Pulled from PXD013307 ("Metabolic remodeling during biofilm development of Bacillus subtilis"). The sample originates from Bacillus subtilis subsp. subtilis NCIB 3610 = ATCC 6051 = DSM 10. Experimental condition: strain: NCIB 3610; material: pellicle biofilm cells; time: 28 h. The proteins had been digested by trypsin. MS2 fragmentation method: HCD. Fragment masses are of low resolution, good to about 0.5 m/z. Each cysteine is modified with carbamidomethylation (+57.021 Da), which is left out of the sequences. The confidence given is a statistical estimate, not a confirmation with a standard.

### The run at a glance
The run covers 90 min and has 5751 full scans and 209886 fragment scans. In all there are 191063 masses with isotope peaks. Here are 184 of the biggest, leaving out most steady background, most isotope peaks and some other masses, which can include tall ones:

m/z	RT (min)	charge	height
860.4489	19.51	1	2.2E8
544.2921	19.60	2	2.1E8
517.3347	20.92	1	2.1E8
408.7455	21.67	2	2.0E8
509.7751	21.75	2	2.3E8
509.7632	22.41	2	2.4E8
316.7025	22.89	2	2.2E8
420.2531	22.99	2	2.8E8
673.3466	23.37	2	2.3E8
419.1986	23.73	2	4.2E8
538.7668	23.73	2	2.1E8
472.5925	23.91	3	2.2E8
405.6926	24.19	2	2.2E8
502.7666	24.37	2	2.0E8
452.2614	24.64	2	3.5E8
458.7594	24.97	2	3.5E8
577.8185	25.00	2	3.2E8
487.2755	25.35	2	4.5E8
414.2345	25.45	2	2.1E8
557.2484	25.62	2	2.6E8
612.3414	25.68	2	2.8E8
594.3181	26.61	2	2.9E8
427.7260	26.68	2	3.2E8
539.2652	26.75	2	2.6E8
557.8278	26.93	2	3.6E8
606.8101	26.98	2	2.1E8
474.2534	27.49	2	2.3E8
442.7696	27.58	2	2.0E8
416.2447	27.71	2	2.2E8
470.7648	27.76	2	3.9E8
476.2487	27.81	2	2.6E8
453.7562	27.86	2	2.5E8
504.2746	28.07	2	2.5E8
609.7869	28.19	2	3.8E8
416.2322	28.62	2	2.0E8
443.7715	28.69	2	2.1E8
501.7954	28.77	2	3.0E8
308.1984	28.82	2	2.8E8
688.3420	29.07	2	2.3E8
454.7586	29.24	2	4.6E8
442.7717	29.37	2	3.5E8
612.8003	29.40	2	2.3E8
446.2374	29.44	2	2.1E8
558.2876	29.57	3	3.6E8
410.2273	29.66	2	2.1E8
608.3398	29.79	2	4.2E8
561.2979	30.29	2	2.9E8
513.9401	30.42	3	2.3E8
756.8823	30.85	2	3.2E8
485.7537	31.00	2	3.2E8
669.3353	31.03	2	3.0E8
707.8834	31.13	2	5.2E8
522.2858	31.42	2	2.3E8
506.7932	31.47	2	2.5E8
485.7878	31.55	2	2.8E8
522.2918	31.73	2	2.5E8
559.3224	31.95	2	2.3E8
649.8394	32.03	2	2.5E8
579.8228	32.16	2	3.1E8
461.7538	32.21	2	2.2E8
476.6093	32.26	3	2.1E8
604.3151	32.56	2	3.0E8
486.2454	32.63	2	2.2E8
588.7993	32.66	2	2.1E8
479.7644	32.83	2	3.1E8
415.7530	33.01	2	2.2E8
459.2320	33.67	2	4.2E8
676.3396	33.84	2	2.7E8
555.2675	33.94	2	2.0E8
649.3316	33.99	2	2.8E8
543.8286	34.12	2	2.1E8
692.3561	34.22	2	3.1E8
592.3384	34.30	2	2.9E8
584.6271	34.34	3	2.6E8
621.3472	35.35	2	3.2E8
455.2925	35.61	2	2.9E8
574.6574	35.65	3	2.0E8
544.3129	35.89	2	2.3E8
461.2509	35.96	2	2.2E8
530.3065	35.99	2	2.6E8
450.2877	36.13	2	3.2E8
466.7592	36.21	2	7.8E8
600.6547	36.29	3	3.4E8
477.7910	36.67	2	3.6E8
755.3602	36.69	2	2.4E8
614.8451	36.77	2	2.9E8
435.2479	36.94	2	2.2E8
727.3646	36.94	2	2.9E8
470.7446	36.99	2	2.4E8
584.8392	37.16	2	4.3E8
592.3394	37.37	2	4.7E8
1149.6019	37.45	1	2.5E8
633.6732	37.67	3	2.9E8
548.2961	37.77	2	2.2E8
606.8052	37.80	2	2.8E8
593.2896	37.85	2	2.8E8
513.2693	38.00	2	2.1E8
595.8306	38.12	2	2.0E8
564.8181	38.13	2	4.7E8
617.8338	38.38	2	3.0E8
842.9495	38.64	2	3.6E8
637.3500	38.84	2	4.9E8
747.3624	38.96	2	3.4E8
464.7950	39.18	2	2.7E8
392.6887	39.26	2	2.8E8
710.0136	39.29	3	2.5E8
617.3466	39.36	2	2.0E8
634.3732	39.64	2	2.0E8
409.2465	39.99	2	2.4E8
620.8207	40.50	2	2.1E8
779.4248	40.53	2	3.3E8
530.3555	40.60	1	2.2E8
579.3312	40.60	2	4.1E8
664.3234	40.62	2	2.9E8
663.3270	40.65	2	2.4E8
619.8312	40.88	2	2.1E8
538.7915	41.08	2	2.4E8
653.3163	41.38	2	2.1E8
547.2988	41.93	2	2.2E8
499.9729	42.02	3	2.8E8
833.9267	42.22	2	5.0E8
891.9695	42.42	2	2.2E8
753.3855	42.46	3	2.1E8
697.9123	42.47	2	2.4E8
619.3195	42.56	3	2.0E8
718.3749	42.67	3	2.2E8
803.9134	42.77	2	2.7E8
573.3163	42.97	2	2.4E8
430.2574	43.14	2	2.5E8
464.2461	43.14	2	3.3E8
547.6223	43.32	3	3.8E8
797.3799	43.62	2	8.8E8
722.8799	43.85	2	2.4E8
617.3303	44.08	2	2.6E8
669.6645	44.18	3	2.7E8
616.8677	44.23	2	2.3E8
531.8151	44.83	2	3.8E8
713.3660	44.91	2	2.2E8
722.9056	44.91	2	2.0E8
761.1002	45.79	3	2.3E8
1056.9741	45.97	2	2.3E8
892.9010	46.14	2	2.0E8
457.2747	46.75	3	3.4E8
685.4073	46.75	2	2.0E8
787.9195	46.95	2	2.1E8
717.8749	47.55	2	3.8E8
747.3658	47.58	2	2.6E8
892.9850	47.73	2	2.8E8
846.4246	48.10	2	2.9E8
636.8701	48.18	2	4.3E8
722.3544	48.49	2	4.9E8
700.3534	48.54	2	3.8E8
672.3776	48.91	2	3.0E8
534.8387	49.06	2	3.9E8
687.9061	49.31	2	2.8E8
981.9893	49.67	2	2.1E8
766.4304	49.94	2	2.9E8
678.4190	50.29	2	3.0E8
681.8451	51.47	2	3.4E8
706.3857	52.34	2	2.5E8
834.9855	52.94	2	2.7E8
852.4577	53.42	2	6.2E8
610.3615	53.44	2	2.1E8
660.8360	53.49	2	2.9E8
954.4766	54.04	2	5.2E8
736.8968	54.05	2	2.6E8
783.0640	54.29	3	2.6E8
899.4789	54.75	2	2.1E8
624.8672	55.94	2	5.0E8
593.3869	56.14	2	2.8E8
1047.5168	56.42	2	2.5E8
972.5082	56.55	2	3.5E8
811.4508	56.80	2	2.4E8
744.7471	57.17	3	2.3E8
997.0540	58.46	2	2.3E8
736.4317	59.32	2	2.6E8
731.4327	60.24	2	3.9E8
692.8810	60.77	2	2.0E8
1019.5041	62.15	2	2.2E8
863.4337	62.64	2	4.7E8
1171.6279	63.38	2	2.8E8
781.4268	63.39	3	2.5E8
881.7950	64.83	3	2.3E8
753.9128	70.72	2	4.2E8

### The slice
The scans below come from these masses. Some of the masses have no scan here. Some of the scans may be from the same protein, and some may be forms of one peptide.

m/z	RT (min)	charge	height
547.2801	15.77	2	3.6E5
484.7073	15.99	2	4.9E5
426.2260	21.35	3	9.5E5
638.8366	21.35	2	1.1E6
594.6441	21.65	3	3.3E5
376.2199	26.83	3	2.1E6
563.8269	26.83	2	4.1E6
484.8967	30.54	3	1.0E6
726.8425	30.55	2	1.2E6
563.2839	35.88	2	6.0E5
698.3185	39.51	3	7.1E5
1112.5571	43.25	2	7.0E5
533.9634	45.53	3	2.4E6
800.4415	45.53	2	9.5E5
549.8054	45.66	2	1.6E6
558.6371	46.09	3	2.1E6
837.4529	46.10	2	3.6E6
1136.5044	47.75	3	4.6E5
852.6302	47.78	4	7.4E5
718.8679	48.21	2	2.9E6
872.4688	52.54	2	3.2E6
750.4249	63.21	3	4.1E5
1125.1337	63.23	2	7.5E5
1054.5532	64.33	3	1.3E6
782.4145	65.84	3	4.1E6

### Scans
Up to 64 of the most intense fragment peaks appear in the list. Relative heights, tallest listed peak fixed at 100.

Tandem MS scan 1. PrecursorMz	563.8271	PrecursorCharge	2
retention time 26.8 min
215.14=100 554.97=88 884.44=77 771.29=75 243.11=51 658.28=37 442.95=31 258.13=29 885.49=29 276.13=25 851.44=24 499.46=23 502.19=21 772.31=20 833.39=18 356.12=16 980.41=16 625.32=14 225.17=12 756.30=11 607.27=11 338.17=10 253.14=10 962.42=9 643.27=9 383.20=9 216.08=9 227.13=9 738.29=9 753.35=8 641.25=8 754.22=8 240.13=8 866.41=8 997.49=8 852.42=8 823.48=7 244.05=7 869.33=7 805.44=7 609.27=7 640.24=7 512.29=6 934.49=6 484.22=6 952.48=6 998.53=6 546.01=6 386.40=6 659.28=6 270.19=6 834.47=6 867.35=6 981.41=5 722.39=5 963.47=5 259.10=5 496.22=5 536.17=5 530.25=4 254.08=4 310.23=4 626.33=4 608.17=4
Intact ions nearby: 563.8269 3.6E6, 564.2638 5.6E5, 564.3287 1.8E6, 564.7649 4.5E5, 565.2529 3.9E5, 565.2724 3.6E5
Plausible peptides: {"ELIIRPEEK": 0.99}
Protein: Transcription-repair-coupling factor (mfd, P37474)
Ion assignments: a2 = 215.14; b2-H2O = 225.17; b2 = 243.11; y2-H2O = 258.13; y2 = 276.13; b3-H2O = 338.17; b3 = 356.12; y7^2+ = 442.95; y4-H2O = 484.22; y8^2+ = 499.46; y4 = 502.19; parent-H2O^2+ = 554.97; b5-H2O = 607.27; b5-H2O isotope = 608.17; b5 = 625.32; b5 isotope = 626.33; y5-H2O = 640.24; y5-NH3 = 641.25; y5 = 658.28; y5 isotope = 659.28; b6 = 722.39; y6-H2O = 753.35; y6 = 771.29; y6 isotope = 772.31; a7 = 823.48; b7-H2O = 833.39; b7 = 851.44; b7 isotope = 852.42; y7-H2O = 866.41; y7 = 884.44; y7 isotope = 885.49; a8 = 952.48; b8-H2O = 962.42; b8 = 980.41; b8 isotope = 981.41; y8 = 997.49; y8 isotope = 998.53

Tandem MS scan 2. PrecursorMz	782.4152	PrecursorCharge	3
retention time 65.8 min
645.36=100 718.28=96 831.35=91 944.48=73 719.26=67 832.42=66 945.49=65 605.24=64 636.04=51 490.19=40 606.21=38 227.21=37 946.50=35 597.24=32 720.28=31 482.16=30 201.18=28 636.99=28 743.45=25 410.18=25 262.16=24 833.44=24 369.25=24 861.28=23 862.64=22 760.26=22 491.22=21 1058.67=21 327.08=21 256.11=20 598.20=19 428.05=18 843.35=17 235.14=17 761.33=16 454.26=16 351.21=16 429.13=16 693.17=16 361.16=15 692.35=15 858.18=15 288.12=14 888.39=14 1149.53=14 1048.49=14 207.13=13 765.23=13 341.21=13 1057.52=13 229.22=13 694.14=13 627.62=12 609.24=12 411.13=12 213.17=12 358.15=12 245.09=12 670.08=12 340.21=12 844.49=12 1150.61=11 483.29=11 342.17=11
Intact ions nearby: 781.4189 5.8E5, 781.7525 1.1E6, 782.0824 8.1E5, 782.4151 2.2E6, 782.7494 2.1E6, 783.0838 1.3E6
Plausible peptides: {"PASLLDYTPDNTLLILDEVSR": 0.99}
Protein: Transcription-repair-coupling factor (mfd, P37474)
Ion assignments: y2-NH3 = 245.09; b3 = 256.11; y2 = 262.16; y3 = 361.16; b4 = 369.25; a5 = 454.26; b5 = 482.16; b5 isotope = 483.29; y4 = 490.19; b6 = 597.24; y5 = 605.24; b13-H2O^2+ = 692.35; y6 = 718.28; b7 = 760.26; y7 = 831.35; b8-H2O = 843.35; b8-H2O isotope = 844.49; b8 = 861.28; y8 = 944.48; y9 = 1057.52

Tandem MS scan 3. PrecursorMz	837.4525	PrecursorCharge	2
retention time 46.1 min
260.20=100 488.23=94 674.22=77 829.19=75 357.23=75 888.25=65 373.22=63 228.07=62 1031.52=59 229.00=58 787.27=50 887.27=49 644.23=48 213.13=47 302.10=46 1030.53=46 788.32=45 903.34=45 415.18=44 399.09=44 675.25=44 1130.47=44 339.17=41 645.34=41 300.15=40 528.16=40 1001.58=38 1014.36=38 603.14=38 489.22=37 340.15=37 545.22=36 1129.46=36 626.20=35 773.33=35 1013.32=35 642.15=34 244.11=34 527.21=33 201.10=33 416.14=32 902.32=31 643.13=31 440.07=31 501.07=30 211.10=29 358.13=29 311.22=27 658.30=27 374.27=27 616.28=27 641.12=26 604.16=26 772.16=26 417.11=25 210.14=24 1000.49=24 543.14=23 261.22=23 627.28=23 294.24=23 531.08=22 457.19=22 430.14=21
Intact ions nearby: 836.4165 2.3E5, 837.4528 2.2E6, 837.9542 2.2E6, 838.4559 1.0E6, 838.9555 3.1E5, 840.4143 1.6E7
Plausible peptides: {"KVETSVQDIADDLIK": 0.99}
Protein: Transcription-repair-coupling factor (mfd, P37474)
Ion assignments: b2-H2O = 210.14; b2-NH3 = 211.10; b2 = 228.07; y2 = 260.20; b3-H2O = 339.17; b3 = 357.23; y3 = 373.22; a4 = 430.14; b4-H2O = 440.07; y4 = 488.23; y4 isotope = 489.22; b5-H2O = 527.21; b5-NH3 = 528.16; b5 = 545.22; y5 = 603.14; a6 = 616.28; b6-H2O = 626.20; b6 = 644.23; y6 = 674.22; y6 isotope = 675.25; b7 = 772.16; y14^2+ = 773.33; y7 = 787.27; b8 = 887.27; y8 = 902.32; b9 = 1000.49; y9 = 1030.53; y10 = 1129.46

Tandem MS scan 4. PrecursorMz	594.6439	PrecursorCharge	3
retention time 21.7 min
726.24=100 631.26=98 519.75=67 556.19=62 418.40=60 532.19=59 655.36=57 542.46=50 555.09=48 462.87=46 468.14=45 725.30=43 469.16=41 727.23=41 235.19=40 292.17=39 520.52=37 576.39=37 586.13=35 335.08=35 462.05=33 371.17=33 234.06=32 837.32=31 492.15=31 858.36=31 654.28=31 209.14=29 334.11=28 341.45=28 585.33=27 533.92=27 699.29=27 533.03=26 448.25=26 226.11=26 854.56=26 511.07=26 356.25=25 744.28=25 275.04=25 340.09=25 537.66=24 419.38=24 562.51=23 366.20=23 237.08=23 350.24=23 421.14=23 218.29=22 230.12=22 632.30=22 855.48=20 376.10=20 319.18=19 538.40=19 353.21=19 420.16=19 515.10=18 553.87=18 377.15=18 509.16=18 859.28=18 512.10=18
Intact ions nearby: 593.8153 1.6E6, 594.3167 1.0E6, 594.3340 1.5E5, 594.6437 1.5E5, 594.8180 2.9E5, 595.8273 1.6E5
Plausible peptides: {"HVHHTSPQNIVNVSGR": 0.99}
Protein: Transcription-repair-coupling factor (mfd, P37474)
Ion assignments: a2 = 209.14; b2 = 237.08; y3 = 319.18; b6^2+ = 350.24; y4 = 418.40; b8^2+ = 462.87; b9^2+ = 519.75; y5 = 532.19; y5 isotope = 533.03; y10^2+ = 542.46; b10^2+ = 576.39; y11^2+ = 586.13; y6 = 631.26; y6 isotope = 632.30; b6 = 699.29; y7 = 744.28; y8 = 858.36; y8 isotope = 859.28

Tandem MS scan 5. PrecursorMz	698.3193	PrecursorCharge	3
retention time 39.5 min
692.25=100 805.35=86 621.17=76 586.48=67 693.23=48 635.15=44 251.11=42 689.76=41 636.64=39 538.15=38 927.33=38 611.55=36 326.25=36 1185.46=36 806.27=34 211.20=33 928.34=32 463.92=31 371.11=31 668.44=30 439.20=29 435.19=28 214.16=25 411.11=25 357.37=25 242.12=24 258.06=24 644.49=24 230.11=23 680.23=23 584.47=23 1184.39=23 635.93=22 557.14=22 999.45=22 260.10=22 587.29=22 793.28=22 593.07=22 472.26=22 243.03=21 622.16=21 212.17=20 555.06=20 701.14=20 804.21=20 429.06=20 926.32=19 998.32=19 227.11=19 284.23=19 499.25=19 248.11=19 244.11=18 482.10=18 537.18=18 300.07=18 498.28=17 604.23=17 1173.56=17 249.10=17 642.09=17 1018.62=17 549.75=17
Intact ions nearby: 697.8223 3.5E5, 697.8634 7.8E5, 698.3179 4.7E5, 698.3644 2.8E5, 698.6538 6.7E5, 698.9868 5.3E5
Plausible peptides: {"QMQSFHGQMNVLAGEMER": 0.90}
Protein: Transcription-repair-coupling factor (mfd, P37474)
Ion assignments: b2-H2O = 242.12; b2 = 260.10; y3 = 435.19; b9^2+ = 538.15; b5-H2O or y5-NH3 = 604.23; y5 = 621.17; y6 = 692.25; y6 isotope = 693.23; b12^2+ = 701.14; y7 = 805.35; y7 isotope = 806.27; b8-H2O = 926.32; b8-NH3 = 927.33; y9 = 1018.62

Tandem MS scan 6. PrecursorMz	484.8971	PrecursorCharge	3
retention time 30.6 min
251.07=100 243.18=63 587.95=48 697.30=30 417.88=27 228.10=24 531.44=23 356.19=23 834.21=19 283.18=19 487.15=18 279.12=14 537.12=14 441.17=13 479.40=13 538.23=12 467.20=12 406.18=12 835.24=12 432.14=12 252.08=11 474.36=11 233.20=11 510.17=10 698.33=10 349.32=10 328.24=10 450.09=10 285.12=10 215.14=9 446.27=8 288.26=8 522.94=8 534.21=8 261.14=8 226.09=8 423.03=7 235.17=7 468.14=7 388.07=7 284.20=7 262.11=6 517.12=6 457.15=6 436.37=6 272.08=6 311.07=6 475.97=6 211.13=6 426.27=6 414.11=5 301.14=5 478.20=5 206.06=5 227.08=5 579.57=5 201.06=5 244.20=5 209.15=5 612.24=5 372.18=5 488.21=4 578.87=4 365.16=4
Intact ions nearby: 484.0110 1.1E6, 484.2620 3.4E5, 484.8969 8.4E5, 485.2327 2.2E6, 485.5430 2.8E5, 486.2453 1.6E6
Plausible peptides: {"DYLNIHYQGSDK": 0.99}
Protein: Transcription-repair-coupling factor (mfd, P37474)
Ion assignments: a2 = 251.07; b2-H2O = 261.14; b2 = 279.12; y6^2+ or y3 = 349.32; y4-H2O = 388.07; y4 = 406.18; y7^2+ = 417.88; y8^2+ = 474.36; y9^2+ = 531.44; y5 = 534.21; y10^2+ = 587.95; y6 = 697.30; y6 isotope = 698.33; y7 = 834.21; y7 isotope = 835.24

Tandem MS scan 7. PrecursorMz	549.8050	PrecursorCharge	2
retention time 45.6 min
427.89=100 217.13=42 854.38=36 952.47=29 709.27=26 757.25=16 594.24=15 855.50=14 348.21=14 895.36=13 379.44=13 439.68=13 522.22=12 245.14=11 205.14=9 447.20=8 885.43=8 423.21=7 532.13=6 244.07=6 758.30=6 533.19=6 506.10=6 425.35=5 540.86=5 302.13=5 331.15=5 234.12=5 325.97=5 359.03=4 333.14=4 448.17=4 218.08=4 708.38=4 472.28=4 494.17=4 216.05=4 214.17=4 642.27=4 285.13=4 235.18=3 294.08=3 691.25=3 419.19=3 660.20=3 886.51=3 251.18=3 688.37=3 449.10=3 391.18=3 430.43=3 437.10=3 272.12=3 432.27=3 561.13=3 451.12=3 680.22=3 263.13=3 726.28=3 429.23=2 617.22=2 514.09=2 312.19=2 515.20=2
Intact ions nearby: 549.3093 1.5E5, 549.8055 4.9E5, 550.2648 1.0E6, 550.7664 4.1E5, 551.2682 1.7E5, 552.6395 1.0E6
Plausible peptides: {"MLPPVEVWK": 0.99}
Protein: Transcription-repair-coupling factor (mfd, P37474)
Ion assignments: a2 = 217.13; b2 = 245.14; y2 = 333.14; y6^2+ = 379.44; y7^2+ = 427.89; y3 = 432.27; y5-H2O = 642.27; y6 = 757.25; y6 isotope = 758.30; y7 = 854.38; y7 isotope = 855.50; b8 = 952.47

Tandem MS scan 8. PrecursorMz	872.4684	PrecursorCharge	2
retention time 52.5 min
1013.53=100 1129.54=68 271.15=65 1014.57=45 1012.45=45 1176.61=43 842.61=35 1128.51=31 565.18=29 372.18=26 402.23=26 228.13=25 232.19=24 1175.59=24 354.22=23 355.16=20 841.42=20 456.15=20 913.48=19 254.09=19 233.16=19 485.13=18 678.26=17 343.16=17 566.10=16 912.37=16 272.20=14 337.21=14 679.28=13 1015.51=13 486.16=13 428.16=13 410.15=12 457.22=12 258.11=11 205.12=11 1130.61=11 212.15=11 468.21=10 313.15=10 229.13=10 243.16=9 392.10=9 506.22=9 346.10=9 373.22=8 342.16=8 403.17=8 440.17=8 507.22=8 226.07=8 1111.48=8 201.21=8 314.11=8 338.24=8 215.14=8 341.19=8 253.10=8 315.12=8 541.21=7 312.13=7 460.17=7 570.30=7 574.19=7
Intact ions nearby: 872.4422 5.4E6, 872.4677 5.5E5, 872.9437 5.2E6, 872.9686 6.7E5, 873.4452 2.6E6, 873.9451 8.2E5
Plausible peptides: {"GGIIDIYPLTSENPVR": 0.90}
Protein: Transcription-repair-coupling factor (mfd, P37474)
Ion assignments: b3 = 228.13; a4 = 313.15; b4 = 341.19; y3-NH3 = 354.22; a5 = 428.16; b5 = 456.15; y4-NH3 = 468.21; y4 = 485.13; a6 = 541.21; y9 = 1012.45; y10 = 1175.59

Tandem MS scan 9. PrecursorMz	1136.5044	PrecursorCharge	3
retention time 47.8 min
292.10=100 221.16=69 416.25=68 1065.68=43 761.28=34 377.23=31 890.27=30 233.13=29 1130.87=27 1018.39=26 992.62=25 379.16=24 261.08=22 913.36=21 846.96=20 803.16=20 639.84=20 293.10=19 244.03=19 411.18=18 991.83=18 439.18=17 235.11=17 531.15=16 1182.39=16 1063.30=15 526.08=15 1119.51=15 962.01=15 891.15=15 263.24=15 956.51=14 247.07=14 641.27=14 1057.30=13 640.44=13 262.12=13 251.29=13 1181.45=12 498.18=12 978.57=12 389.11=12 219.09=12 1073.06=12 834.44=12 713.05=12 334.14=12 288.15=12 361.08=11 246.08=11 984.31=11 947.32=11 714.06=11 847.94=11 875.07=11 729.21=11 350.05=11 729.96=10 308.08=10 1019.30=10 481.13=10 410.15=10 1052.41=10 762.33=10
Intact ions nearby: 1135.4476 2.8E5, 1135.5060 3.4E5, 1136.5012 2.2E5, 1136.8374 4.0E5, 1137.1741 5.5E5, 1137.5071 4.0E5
Plausible peptides: {"GYAFSPDHEMQREFESAFPYQETEDQLR": 0.99}
Protein: Transcription-repair-coupling factor (mfd, P37474)
Ion assignments: b2 = 221.16; y2 = 288.15; b3 = 292.10; a4 = 411.18; y3 = 416.25; b4 = 439.18; a5 = 498.18; b5 = 526.08; y4 = 531.15; y10^2+ = 639.84; y6 = 761.28; y6 isotope = 762.33; y7 = 890.27; y7 isotope = 891.15; b15^2+ = 913.36; b16-H2O^2+ = 947.32; b16^2+ = 956.51; b17^2+ = 991.83; y8 = 1018.39; y8 isotope = 1019.30; b18^2+ = 1065.68; y17^2+ = 1073.06; y9 = 1181.45

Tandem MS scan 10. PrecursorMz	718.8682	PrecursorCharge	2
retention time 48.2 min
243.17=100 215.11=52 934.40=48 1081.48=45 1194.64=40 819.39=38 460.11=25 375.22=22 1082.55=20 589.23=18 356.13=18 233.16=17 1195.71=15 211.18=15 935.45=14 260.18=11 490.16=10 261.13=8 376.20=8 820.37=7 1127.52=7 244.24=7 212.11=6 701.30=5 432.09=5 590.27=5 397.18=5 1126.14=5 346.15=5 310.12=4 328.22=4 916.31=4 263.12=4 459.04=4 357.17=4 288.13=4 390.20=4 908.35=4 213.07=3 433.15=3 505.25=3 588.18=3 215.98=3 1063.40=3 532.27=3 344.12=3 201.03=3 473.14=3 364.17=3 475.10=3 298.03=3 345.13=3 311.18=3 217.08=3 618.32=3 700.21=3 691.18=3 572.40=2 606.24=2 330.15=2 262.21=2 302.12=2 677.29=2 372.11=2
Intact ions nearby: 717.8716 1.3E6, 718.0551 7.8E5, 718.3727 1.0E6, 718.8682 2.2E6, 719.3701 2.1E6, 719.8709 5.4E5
Plausible peptides: {"IELFDTEVDSIR": 0.99}
Protein: Transcription-repair-coupling factor (mfd, P37474)
Ion assignments: a2 = 215.11; b2 = 243.17; y2 = 288.13; a3 = 328.22; b3 = 356.13; y3 = 375.22; y3 isotope = 376.20; y4-NH3 = 473.14; y4 = 490.16; y5 = 589.23; b5 = 618.32; y7 = 819.39; y8-H2O = 916.31; y8 = 934.40; y8 isotope = 935.45; y9-H2O = 1063.40; y9 = 1081.48; y9 isotope = 1082.55; y10 = 1194.64; y10 isotope = 1195.71

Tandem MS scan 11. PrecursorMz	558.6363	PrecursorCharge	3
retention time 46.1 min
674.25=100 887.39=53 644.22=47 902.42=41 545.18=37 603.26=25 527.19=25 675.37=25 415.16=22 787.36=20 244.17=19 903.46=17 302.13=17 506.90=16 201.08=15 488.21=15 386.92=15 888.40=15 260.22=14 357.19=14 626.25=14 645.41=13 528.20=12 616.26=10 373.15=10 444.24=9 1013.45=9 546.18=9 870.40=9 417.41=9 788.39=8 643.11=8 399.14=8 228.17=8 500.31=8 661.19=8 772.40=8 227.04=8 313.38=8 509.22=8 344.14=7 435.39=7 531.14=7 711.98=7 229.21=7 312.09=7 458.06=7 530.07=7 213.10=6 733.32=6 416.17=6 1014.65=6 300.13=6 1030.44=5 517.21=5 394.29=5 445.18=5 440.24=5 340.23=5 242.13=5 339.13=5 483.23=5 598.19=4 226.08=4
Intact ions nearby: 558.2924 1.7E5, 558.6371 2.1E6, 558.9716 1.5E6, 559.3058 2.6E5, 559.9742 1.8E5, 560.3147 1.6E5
Same neutral mass as scan 3, at another charge and at about the same time. Shared peaks include that scan's y2, y3, y4, y5, y6, y7, y8 and y9.
Plausible peptides: {"KVETSVQDIADDLIK": 0.99}
Protein: Transcription-repair-coupling factor (mfd, P37474)
Ion assignments: b2 = 228.17; y2-H2O = 242.13; y2 = 260.22; y5^2+ = 302.13; b3-H2O = 339.13; b3 = 357.19; y3 = 373.15; b7^2+ = 386.92; y7^2+ = 394.29; b4-H2O = 440.24; b8^2+ = 444.24; b4 = 458.06; y4 = 488.21; y9-H2O^2+ = 506.90; a5 = 517.21; b5-H2O or b10-H2O^2+ = 527.19; b5 = 545.18; b5 isotope = 546.18; y5 = 603.26; a6 = 616.26; b6-H2O = 626.25; b6 = 644.22; b6 isotope = 645.41; y6 = 674.25; y6 isotope = 675.37; b7 = 772.40; y7 = 787.36; y7 isotope = 788.39; b8 = 887.39; b8 isotope = 888.40; y8 = 902.42; y8 isotope = 903.46; y9-NH3 = 1013.45; y9-NH3 isotope = 1014.65; y9 = 1030.44

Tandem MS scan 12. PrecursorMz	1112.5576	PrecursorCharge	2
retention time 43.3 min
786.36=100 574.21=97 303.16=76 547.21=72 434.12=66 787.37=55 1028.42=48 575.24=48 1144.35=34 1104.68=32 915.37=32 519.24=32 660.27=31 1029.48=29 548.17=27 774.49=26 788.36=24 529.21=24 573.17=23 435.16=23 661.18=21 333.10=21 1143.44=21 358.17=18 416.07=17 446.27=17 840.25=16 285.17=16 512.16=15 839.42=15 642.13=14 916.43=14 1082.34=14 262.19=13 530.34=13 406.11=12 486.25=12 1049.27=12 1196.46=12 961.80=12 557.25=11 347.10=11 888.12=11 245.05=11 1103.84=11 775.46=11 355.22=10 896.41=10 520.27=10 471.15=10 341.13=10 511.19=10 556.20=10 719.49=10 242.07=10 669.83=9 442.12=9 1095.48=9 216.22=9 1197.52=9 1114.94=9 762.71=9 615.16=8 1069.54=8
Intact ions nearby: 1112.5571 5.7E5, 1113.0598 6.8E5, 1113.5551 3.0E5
Plausible peptides: {"SSQMLIQVGHDIEPDQLASR": 0.99}
Protein: Transcription-repair-coupling factor (mfd, P37474)
Ion assignments: y2-NH3 = 245.05; y2 = 262.19; b3 = 303.16; y3 = 333.10; a4 = 406.11; b4-H2O = 416.07; b4 = 434.12; b4 isotope = 435.16; y4 = 446.27; b5-H2O = 529.21; b5 = 547.21; b5 isotope = 548.17; y5-NH3 = 557.25; y5 = 574.21; y5 isotope = 575.24; b6 = 660.27; y7 = 786.36; y7 isotope = 787.37; b7 = 788.36; y15^2+ = 839.42; y8 = 915.37; y9 = 1028.42; y9 isotope = 1029.48; y10 = 1143.44; b11 = 1196.46; b11 isotope = 1197.52

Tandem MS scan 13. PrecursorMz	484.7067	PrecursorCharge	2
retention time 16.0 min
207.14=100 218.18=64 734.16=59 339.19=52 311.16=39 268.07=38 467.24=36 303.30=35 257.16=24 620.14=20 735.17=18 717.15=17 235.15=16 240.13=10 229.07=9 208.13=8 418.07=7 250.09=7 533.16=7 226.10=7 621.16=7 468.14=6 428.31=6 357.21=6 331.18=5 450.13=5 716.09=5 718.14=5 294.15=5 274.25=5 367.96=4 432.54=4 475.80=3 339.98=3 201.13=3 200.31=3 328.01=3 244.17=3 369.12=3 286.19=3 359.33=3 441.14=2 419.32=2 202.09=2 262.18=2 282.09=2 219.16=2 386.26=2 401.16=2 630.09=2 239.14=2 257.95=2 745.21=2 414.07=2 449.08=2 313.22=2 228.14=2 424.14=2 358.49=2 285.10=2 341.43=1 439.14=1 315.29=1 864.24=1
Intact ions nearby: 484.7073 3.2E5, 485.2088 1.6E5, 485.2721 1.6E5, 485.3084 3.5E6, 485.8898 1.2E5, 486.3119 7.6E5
Plausible peptides: {"SFNSDDQR": 0.99}
Protein: Transcription-repair-coupling factor (mfd, P37474)
Ion assignments: a2 = 207.14; b2 = 235.15; y2 = 303.30; b3-H2O = 331.18; y7^2+ = 441.14; parent-H2O^2+ = 475.80; y5 = 620.14; y5 isotope = 621.16; y6-NH3 = 717.15; y6-NH3 isotope = 718.14; y6 = 734.16; y6 isotope = 735.17

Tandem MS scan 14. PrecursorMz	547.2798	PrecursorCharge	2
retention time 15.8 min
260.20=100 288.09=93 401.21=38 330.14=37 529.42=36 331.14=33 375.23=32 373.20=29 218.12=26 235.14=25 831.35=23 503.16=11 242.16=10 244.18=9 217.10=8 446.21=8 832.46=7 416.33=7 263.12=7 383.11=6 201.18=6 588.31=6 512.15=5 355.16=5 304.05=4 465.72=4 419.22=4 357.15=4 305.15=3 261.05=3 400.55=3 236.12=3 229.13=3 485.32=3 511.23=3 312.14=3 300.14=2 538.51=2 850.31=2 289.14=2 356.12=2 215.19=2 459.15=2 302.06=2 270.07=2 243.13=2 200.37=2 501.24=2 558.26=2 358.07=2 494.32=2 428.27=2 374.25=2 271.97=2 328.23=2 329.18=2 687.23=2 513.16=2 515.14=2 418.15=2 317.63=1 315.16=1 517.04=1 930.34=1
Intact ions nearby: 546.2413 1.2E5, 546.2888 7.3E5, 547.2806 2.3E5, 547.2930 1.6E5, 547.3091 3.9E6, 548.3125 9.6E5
Plausible peptides: {"YVGSEGKEPK": 0.90}
Protein: Transcription-repair-coupling factor (mfd, P37474)
Ion assignments: a2 = 235.14; y2 = 244.18; b2 = 263.12; b3-H2O = 302.06; y3-H2O = 355.16; y3 = 373.20; y3 isotope = 374.25; y8^2+ = 416.33; y8 = 831.35; b8 = 850.31

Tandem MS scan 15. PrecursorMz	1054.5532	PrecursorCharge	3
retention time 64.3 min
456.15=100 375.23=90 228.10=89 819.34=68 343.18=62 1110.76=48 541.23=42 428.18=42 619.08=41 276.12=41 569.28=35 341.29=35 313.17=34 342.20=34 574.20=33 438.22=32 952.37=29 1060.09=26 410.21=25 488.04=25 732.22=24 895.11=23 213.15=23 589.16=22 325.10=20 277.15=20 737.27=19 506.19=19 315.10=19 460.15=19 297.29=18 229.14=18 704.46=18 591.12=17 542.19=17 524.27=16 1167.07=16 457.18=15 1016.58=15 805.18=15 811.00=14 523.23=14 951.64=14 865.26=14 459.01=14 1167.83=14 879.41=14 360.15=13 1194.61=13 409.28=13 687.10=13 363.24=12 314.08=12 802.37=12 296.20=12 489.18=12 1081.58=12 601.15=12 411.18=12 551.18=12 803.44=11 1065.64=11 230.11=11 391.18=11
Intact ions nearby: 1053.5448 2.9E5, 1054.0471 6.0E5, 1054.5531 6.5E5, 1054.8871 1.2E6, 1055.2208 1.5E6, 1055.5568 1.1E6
Compared with scan 8, the neutral mass is about 1417.72 Da heavier. Shared peaks include scan 8's b3, b4 and b5.
Plausible peptides: {"GGIIDIYPLTSENPVRIELFDTEVDSIR": 0.99}
Protein: Transcription-repair-coupling factor (mfd, P37474)
Ion assignments: b3 = 228.10; a4 = 313.17; b4 = 341.29; y3 = 375.23; y7^2+ = 410.21; a5 = 428.18; b5-H2O = 438.22; b5 = 456.15; b5 isotope = 457.18; y9^2+ or a6 = 541.23; b6-H2O = 551.18; b6 = 569.28; y5 = 589.16; b7 = 732.22; y7-NH3 = 802.37; y21^3+ = 811.00; y7 = 819.34; y15^2+ = 895.11; y17^2+ or y26^3+ = 1016.58; y18^2+ = 1060.09; y9 = 1081.58; y19^2+ = 1110.76; y20^2+ = 1167.07; y10 = 1194.61

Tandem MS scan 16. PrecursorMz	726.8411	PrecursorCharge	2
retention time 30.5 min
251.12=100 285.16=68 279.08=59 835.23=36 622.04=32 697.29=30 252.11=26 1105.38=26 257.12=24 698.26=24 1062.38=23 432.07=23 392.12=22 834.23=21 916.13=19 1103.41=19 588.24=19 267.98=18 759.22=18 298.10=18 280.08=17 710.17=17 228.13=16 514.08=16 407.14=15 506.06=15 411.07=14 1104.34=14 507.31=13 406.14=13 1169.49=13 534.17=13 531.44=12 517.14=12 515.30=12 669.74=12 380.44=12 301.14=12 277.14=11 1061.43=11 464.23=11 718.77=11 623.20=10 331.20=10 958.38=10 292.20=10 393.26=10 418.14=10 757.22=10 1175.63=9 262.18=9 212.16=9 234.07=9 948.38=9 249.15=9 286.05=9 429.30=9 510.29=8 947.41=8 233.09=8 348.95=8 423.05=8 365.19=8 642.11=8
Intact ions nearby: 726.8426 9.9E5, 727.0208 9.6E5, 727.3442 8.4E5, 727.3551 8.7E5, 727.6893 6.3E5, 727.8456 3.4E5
The same neutral mass as scan 6, at another charge and at about the same time. Shared peaks include that scan's b2, y4, y5, y6, y7 and y9^2+.
Plausible peptides: {"DYLNIHYQGSDK": 0.99}
Protein: Transcription-repair-coupling factor (mfd, P37474)
Ion assignments: a2 = 251.12; y2 = 262.18; b2 = 279.08; y3-H2O = 331.20; b3 = 392.12; y4 = 406.14; b4 = 506.06; y5-NH3 = 517.14; y9^2+ = 531.44; y5 = 534.17; y6 = 697.29; y7 = 834.23; y8 = 947.41; y9 = 1061.43

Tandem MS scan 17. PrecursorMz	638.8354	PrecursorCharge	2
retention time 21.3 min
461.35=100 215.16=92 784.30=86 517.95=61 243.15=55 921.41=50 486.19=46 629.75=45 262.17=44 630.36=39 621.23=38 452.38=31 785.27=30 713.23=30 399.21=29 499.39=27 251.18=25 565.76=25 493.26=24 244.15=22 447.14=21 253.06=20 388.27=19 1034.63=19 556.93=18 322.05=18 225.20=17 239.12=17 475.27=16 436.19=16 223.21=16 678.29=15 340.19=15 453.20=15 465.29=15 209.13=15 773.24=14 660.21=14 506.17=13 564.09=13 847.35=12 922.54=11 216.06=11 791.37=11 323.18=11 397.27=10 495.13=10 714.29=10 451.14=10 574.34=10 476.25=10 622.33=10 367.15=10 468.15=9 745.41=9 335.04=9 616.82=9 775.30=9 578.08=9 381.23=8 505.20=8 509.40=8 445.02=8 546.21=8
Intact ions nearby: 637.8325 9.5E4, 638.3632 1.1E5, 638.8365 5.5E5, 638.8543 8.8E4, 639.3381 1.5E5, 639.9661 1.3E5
Plausible peptides: {"EILHANISHDK": 0.99}
Protein: Transcription-repair-coupling factor (mfd, P37474)
Ion assignments: a2 = 215.16; b2-H2O = 225.20; b2 = 243.15; y2 = 262.17; y3 = 399.21; y8^2+ = 461.35; a4 = 465.29; b4-H2O = 475.27; y4 = 486.19; b4 = 493.26; y9^2+ = 517.95; b5-H2O = 546.21; y10^2+ = 574.34; parent-H2O^2+ = 629.75; b6 = 678.29; y6 = 713.23; y6 isotope = 714.29; y7 = 784.30; y7 isotope = 785.27; b7 = 791.37; y8 = 921.41; y8 isotope = 922.54; y9 = 1034.63

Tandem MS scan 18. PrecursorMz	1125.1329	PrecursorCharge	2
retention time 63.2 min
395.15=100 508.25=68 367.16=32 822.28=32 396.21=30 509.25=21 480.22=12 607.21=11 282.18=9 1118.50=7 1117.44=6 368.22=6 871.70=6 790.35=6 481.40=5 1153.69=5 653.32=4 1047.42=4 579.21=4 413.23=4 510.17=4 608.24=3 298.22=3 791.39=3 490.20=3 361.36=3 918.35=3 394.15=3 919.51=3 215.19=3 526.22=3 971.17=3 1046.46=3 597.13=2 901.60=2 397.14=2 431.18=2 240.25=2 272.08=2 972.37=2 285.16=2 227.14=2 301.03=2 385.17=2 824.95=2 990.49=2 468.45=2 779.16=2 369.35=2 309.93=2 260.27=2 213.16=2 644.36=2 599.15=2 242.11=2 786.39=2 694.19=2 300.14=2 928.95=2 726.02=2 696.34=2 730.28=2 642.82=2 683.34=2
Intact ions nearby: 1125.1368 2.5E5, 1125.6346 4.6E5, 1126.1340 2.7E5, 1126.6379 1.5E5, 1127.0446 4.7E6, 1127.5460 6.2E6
Plausible peptides: {"(pyro)-QVALLVPTTILAQQHYETIK": 0.99}
Protein: Transcription-repair-coupling factor (mfd, P37474)
Ion assignments: y2-H2O = 242.11; b3 = 282.18; a4 = 367.16; b4 = 395.15; b4 isotope = 396.21; a5 = 480.22; b5 = 508.25; b5 isotope = 509.25; y5 = 653.32; y6 = 790.35; y6 isotope = 791.39; y14^2+ = 822.28; y7 = 918.35; y8 = 1046.46; y9 = 1117.44

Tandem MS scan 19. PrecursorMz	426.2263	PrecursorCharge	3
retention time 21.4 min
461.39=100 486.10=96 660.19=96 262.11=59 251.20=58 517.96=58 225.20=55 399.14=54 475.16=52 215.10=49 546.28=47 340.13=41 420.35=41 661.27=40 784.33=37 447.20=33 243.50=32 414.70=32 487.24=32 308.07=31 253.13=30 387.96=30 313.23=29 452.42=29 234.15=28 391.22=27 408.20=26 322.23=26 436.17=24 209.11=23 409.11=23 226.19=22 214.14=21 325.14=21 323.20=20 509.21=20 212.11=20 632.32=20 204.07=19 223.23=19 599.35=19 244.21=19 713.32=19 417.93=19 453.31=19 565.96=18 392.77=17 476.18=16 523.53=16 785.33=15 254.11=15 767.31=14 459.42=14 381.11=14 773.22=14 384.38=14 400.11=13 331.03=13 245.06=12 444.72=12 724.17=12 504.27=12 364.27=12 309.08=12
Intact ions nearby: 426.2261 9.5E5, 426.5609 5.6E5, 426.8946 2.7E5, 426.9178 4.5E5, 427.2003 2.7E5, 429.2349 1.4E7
Same neutral mass as scan 17, at another charge and at about the same time. Recurring here: scan 17's y2, y3, y4, y6, y7, y8^2+ and y9^2+.
Plausible peptides: {"EILHANISHDK": 0.99}
Protein: Transcription-repair-coupling factor (mfd, P37474)
Ion assignments: a2 = 215.10; y2 = 262.11; y8^3+ = 308.07; b6^2+ = 340.13; y3-H2O = 381.11; y7^2+ = 392.77; y3 = 399.14; y3 isotope = 400.11; parent-H2O^3+ = 420.35; y8^2+ = 461.39; y4 = 486.10; y4 isotope = 487.24; y9^2+ = 517.96; y5 = 599.35; y6 = 713.32; y7 = 784.33; y7 isotope = 785.33

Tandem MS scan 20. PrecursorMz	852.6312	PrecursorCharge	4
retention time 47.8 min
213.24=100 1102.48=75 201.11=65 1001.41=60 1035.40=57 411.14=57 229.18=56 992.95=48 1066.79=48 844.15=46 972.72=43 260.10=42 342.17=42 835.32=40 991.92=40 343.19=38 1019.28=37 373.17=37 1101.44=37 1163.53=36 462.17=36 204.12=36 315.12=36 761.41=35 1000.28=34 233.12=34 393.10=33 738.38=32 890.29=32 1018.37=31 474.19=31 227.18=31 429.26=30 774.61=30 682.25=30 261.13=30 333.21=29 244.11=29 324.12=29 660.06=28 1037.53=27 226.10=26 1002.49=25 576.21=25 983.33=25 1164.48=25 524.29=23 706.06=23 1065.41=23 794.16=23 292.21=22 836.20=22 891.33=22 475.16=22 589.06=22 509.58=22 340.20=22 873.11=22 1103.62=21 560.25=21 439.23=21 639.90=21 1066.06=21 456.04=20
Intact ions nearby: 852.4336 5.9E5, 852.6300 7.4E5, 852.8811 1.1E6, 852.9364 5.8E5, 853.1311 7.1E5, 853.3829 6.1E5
Same neutral mass as scan 9, in a different charge state and at about the same time. Shared peaks include scan 9's b3, b4, b17^2+, b18^2+, y6, y7, y8 and y10^2+.
Plausible peptides: {"GYAFSPDHEMQREFESAFPYQETEDQLR": 0.90}
Protein: Transcription-repair-coupling factor (mfd, P37474)
Ion assignments: b3 = 292.21; b4 = 439.23; y10^2+ = 639.90; b7 = 738.38; y6 = 761.41; y7 = 890.29; y7 isotope = 891.33; b17^2+ = 991.92; y8 = 1018.37; b18^2+ = 1065.41

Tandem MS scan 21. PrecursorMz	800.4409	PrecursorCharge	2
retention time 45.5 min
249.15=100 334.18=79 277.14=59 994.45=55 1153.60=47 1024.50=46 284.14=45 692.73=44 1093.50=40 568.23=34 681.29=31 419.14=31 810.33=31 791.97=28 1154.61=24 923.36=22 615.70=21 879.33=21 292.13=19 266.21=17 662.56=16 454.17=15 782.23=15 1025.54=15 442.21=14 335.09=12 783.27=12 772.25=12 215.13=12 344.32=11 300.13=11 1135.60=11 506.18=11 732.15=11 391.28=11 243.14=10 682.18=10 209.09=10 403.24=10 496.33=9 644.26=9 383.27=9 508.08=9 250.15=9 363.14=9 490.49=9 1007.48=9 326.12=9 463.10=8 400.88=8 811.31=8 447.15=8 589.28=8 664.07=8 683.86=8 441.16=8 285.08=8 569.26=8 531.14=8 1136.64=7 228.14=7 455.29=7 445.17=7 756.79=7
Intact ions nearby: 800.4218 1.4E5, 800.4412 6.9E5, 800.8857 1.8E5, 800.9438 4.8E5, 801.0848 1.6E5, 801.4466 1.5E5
Plausible peptides: {"YLGIETLEINGIHK": 0.99}
Protein: Transcription-repair-coupling factor (mfd, P37474)
Ion assignments: a2 = 249.15; b2 = 277.14; y2 = 284.14; b3 = 334.18; b4 = 447.15; y4 = 454.17; y5 = 568.23; y5 isotope = 569.26; y12^2+ = 662.56; y6 = 681.29; y6 isotope = 682.18; y7 = 810.33; y7 isotope = 811.31; y8 = 923.36; y9-NH3 = 1007.48; y9 = 1024.50; y9 isotope = 1025.54; y10 = 1153.60; y10 isotope = 1154.61

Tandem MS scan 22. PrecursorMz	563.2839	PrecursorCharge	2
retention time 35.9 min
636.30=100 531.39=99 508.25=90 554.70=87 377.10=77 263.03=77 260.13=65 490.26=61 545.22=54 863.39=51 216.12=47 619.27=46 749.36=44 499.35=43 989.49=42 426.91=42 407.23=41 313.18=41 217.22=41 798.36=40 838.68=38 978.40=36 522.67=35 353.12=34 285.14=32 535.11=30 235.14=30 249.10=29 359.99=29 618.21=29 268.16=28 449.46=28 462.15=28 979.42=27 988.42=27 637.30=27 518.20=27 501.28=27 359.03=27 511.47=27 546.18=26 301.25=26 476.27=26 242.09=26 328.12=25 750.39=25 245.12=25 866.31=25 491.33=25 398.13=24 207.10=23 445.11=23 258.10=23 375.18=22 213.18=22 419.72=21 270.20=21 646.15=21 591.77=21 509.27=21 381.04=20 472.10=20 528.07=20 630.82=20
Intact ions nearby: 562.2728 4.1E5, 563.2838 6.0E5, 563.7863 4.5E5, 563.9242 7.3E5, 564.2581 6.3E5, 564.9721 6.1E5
Plausible peptides: {"M(ox)DNIQTFIK": 0.99}
Protein: Transcription-repair-coupling factor (mfd, P37474)
Ion assignments: a2 = 235.14; y2-H2O = 242.09; y2 = 260.13; b2 = 263.03; b3-H2O = 359.03; b3-NH3 = 359.99; y6^2+ = 375.18; b3 = 377.10; y3 = 407.23; a4 = 462.15; b4-H2O = 472.10; y4 = 508.25; y4 isotope = 509.27; b5 = 618.21; y5 = 636.30; y5 isotope = 637.30; y6 = 749.36; y6 isotope = 750.39; y7 = 863.39; b7 = 866.31; y8 = 978.40

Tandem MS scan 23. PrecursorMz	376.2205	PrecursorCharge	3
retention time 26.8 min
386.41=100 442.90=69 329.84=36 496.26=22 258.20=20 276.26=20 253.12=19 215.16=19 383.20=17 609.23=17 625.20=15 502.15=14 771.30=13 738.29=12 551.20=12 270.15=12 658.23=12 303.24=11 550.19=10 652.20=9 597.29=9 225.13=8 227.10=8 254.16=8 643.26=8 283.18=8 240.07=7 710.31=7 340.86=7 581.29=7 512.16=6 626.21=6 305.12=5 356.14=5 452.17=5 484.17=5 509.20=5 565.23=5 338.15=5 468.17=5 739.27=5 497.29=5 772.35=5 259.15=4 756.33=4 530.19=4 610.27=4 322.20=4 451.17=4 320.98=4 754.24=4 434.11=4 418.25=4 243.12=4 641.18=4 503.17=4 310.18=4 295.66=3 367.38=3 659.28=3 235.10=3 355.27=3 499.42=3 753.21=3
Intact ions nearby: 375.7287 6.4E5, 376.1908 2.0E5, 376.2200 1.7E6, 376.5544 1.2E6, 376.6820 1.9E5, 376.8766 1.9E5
The same neutral mass as scan 1, at another charge and at about the same time. Recurring here: that scan's b3, b5, y4, y5, y6 and y7^2+.
Plausible peptides: {"ELIIRPEEK": 0.99}
Protein: Transcription-repair-coupling factor (mfd, P37474)
Ion assignments: y5^2+ = 329.84; b3 = 356.14; y6^2+ = 386.41; y7^2+ = 442.90; y4 = 502.15; y4 isotope = 503.17; b5 = 625.20; b5 isotope = 626.21; y5 = 658.23; y5 isotope = 659.28; y6 = 771.30; y6 isotope = 772.35

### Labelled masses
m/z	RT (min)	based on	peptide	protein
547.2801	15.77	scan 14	YVGSEGKEPK	mfd
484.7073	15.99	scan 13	SFNSDDQR	mfd
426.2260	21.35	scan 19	EILHANISHDK	mfd
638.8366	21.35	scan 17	EILHANISHDK	mfd
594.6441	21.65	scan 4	HVHHTSPQNIVNVSGR	mfd
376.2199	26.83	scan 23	ELIIRPEEK	mfd
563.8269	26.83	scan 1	ELIIRPEEK	mfd
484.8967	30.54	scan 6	DYLNIHYQGSDK	mfd
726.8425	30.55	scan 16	DYLNIHYQGSDK	mfd
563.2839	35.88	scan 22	M(ox)DNIQTFIK	mfd
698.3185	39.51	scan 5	QMQSFHGQMNVLAGEMER	mfd
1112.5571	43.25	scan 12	SSQMLIQVGHDIEPDQLASR	mfd
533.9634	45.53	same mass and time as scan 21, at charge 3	YLGIETLEINGIHK	mfd
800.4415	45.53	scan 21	YLGIETLEINGIHK	mfd
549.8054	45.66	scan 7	MLPPVEVWK	mfd
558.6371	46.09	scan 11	KVETSVQDIADDLIK	mfd
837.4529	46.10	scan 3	KVETSVQDIADDLIK	mfd
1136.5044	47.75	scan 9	GYAFSPDHEMQREFESAFPYQETEDQLR	mfd
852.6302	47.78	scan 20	GYAFSPDHEMQREFESAFPYQETEDQLR	mfd
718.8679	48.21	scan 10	IELFDTEVDSIR	mfd
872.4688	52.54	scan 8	GGIIDIYPLTSENPVR	mfd
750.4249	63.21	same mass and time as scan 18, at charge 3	(pyro)-QVALLVPTTILAQQHYETIK	mfd
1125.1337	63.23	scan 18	(pyro)-QVALLVPTTILAQQHYETIK	mfd
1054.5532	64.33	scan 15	GGIIDIYPLTSENPVRIELFDTEVDSIR	mfd
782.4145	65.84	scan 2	PASLLDYTPDNTLLILDEVSR	mfd

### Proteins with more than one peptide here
- Scans 1, 2, 3, 4, 5, 6, 7, 8, 9, 10, 11, 12, 13, 14, 15, 16, 17, 18, 19, 20, 21, 22 and 23: 18 peptides of Transcription-repair-coupling factor (mfd, P37474). These scans cover residues 1-9, 128-156, 178-213, 228-236, 261-271, 294-314, 369-402, 516-541, 555-564, 579-593, 603-630 and 674-693 of its 1177 residues.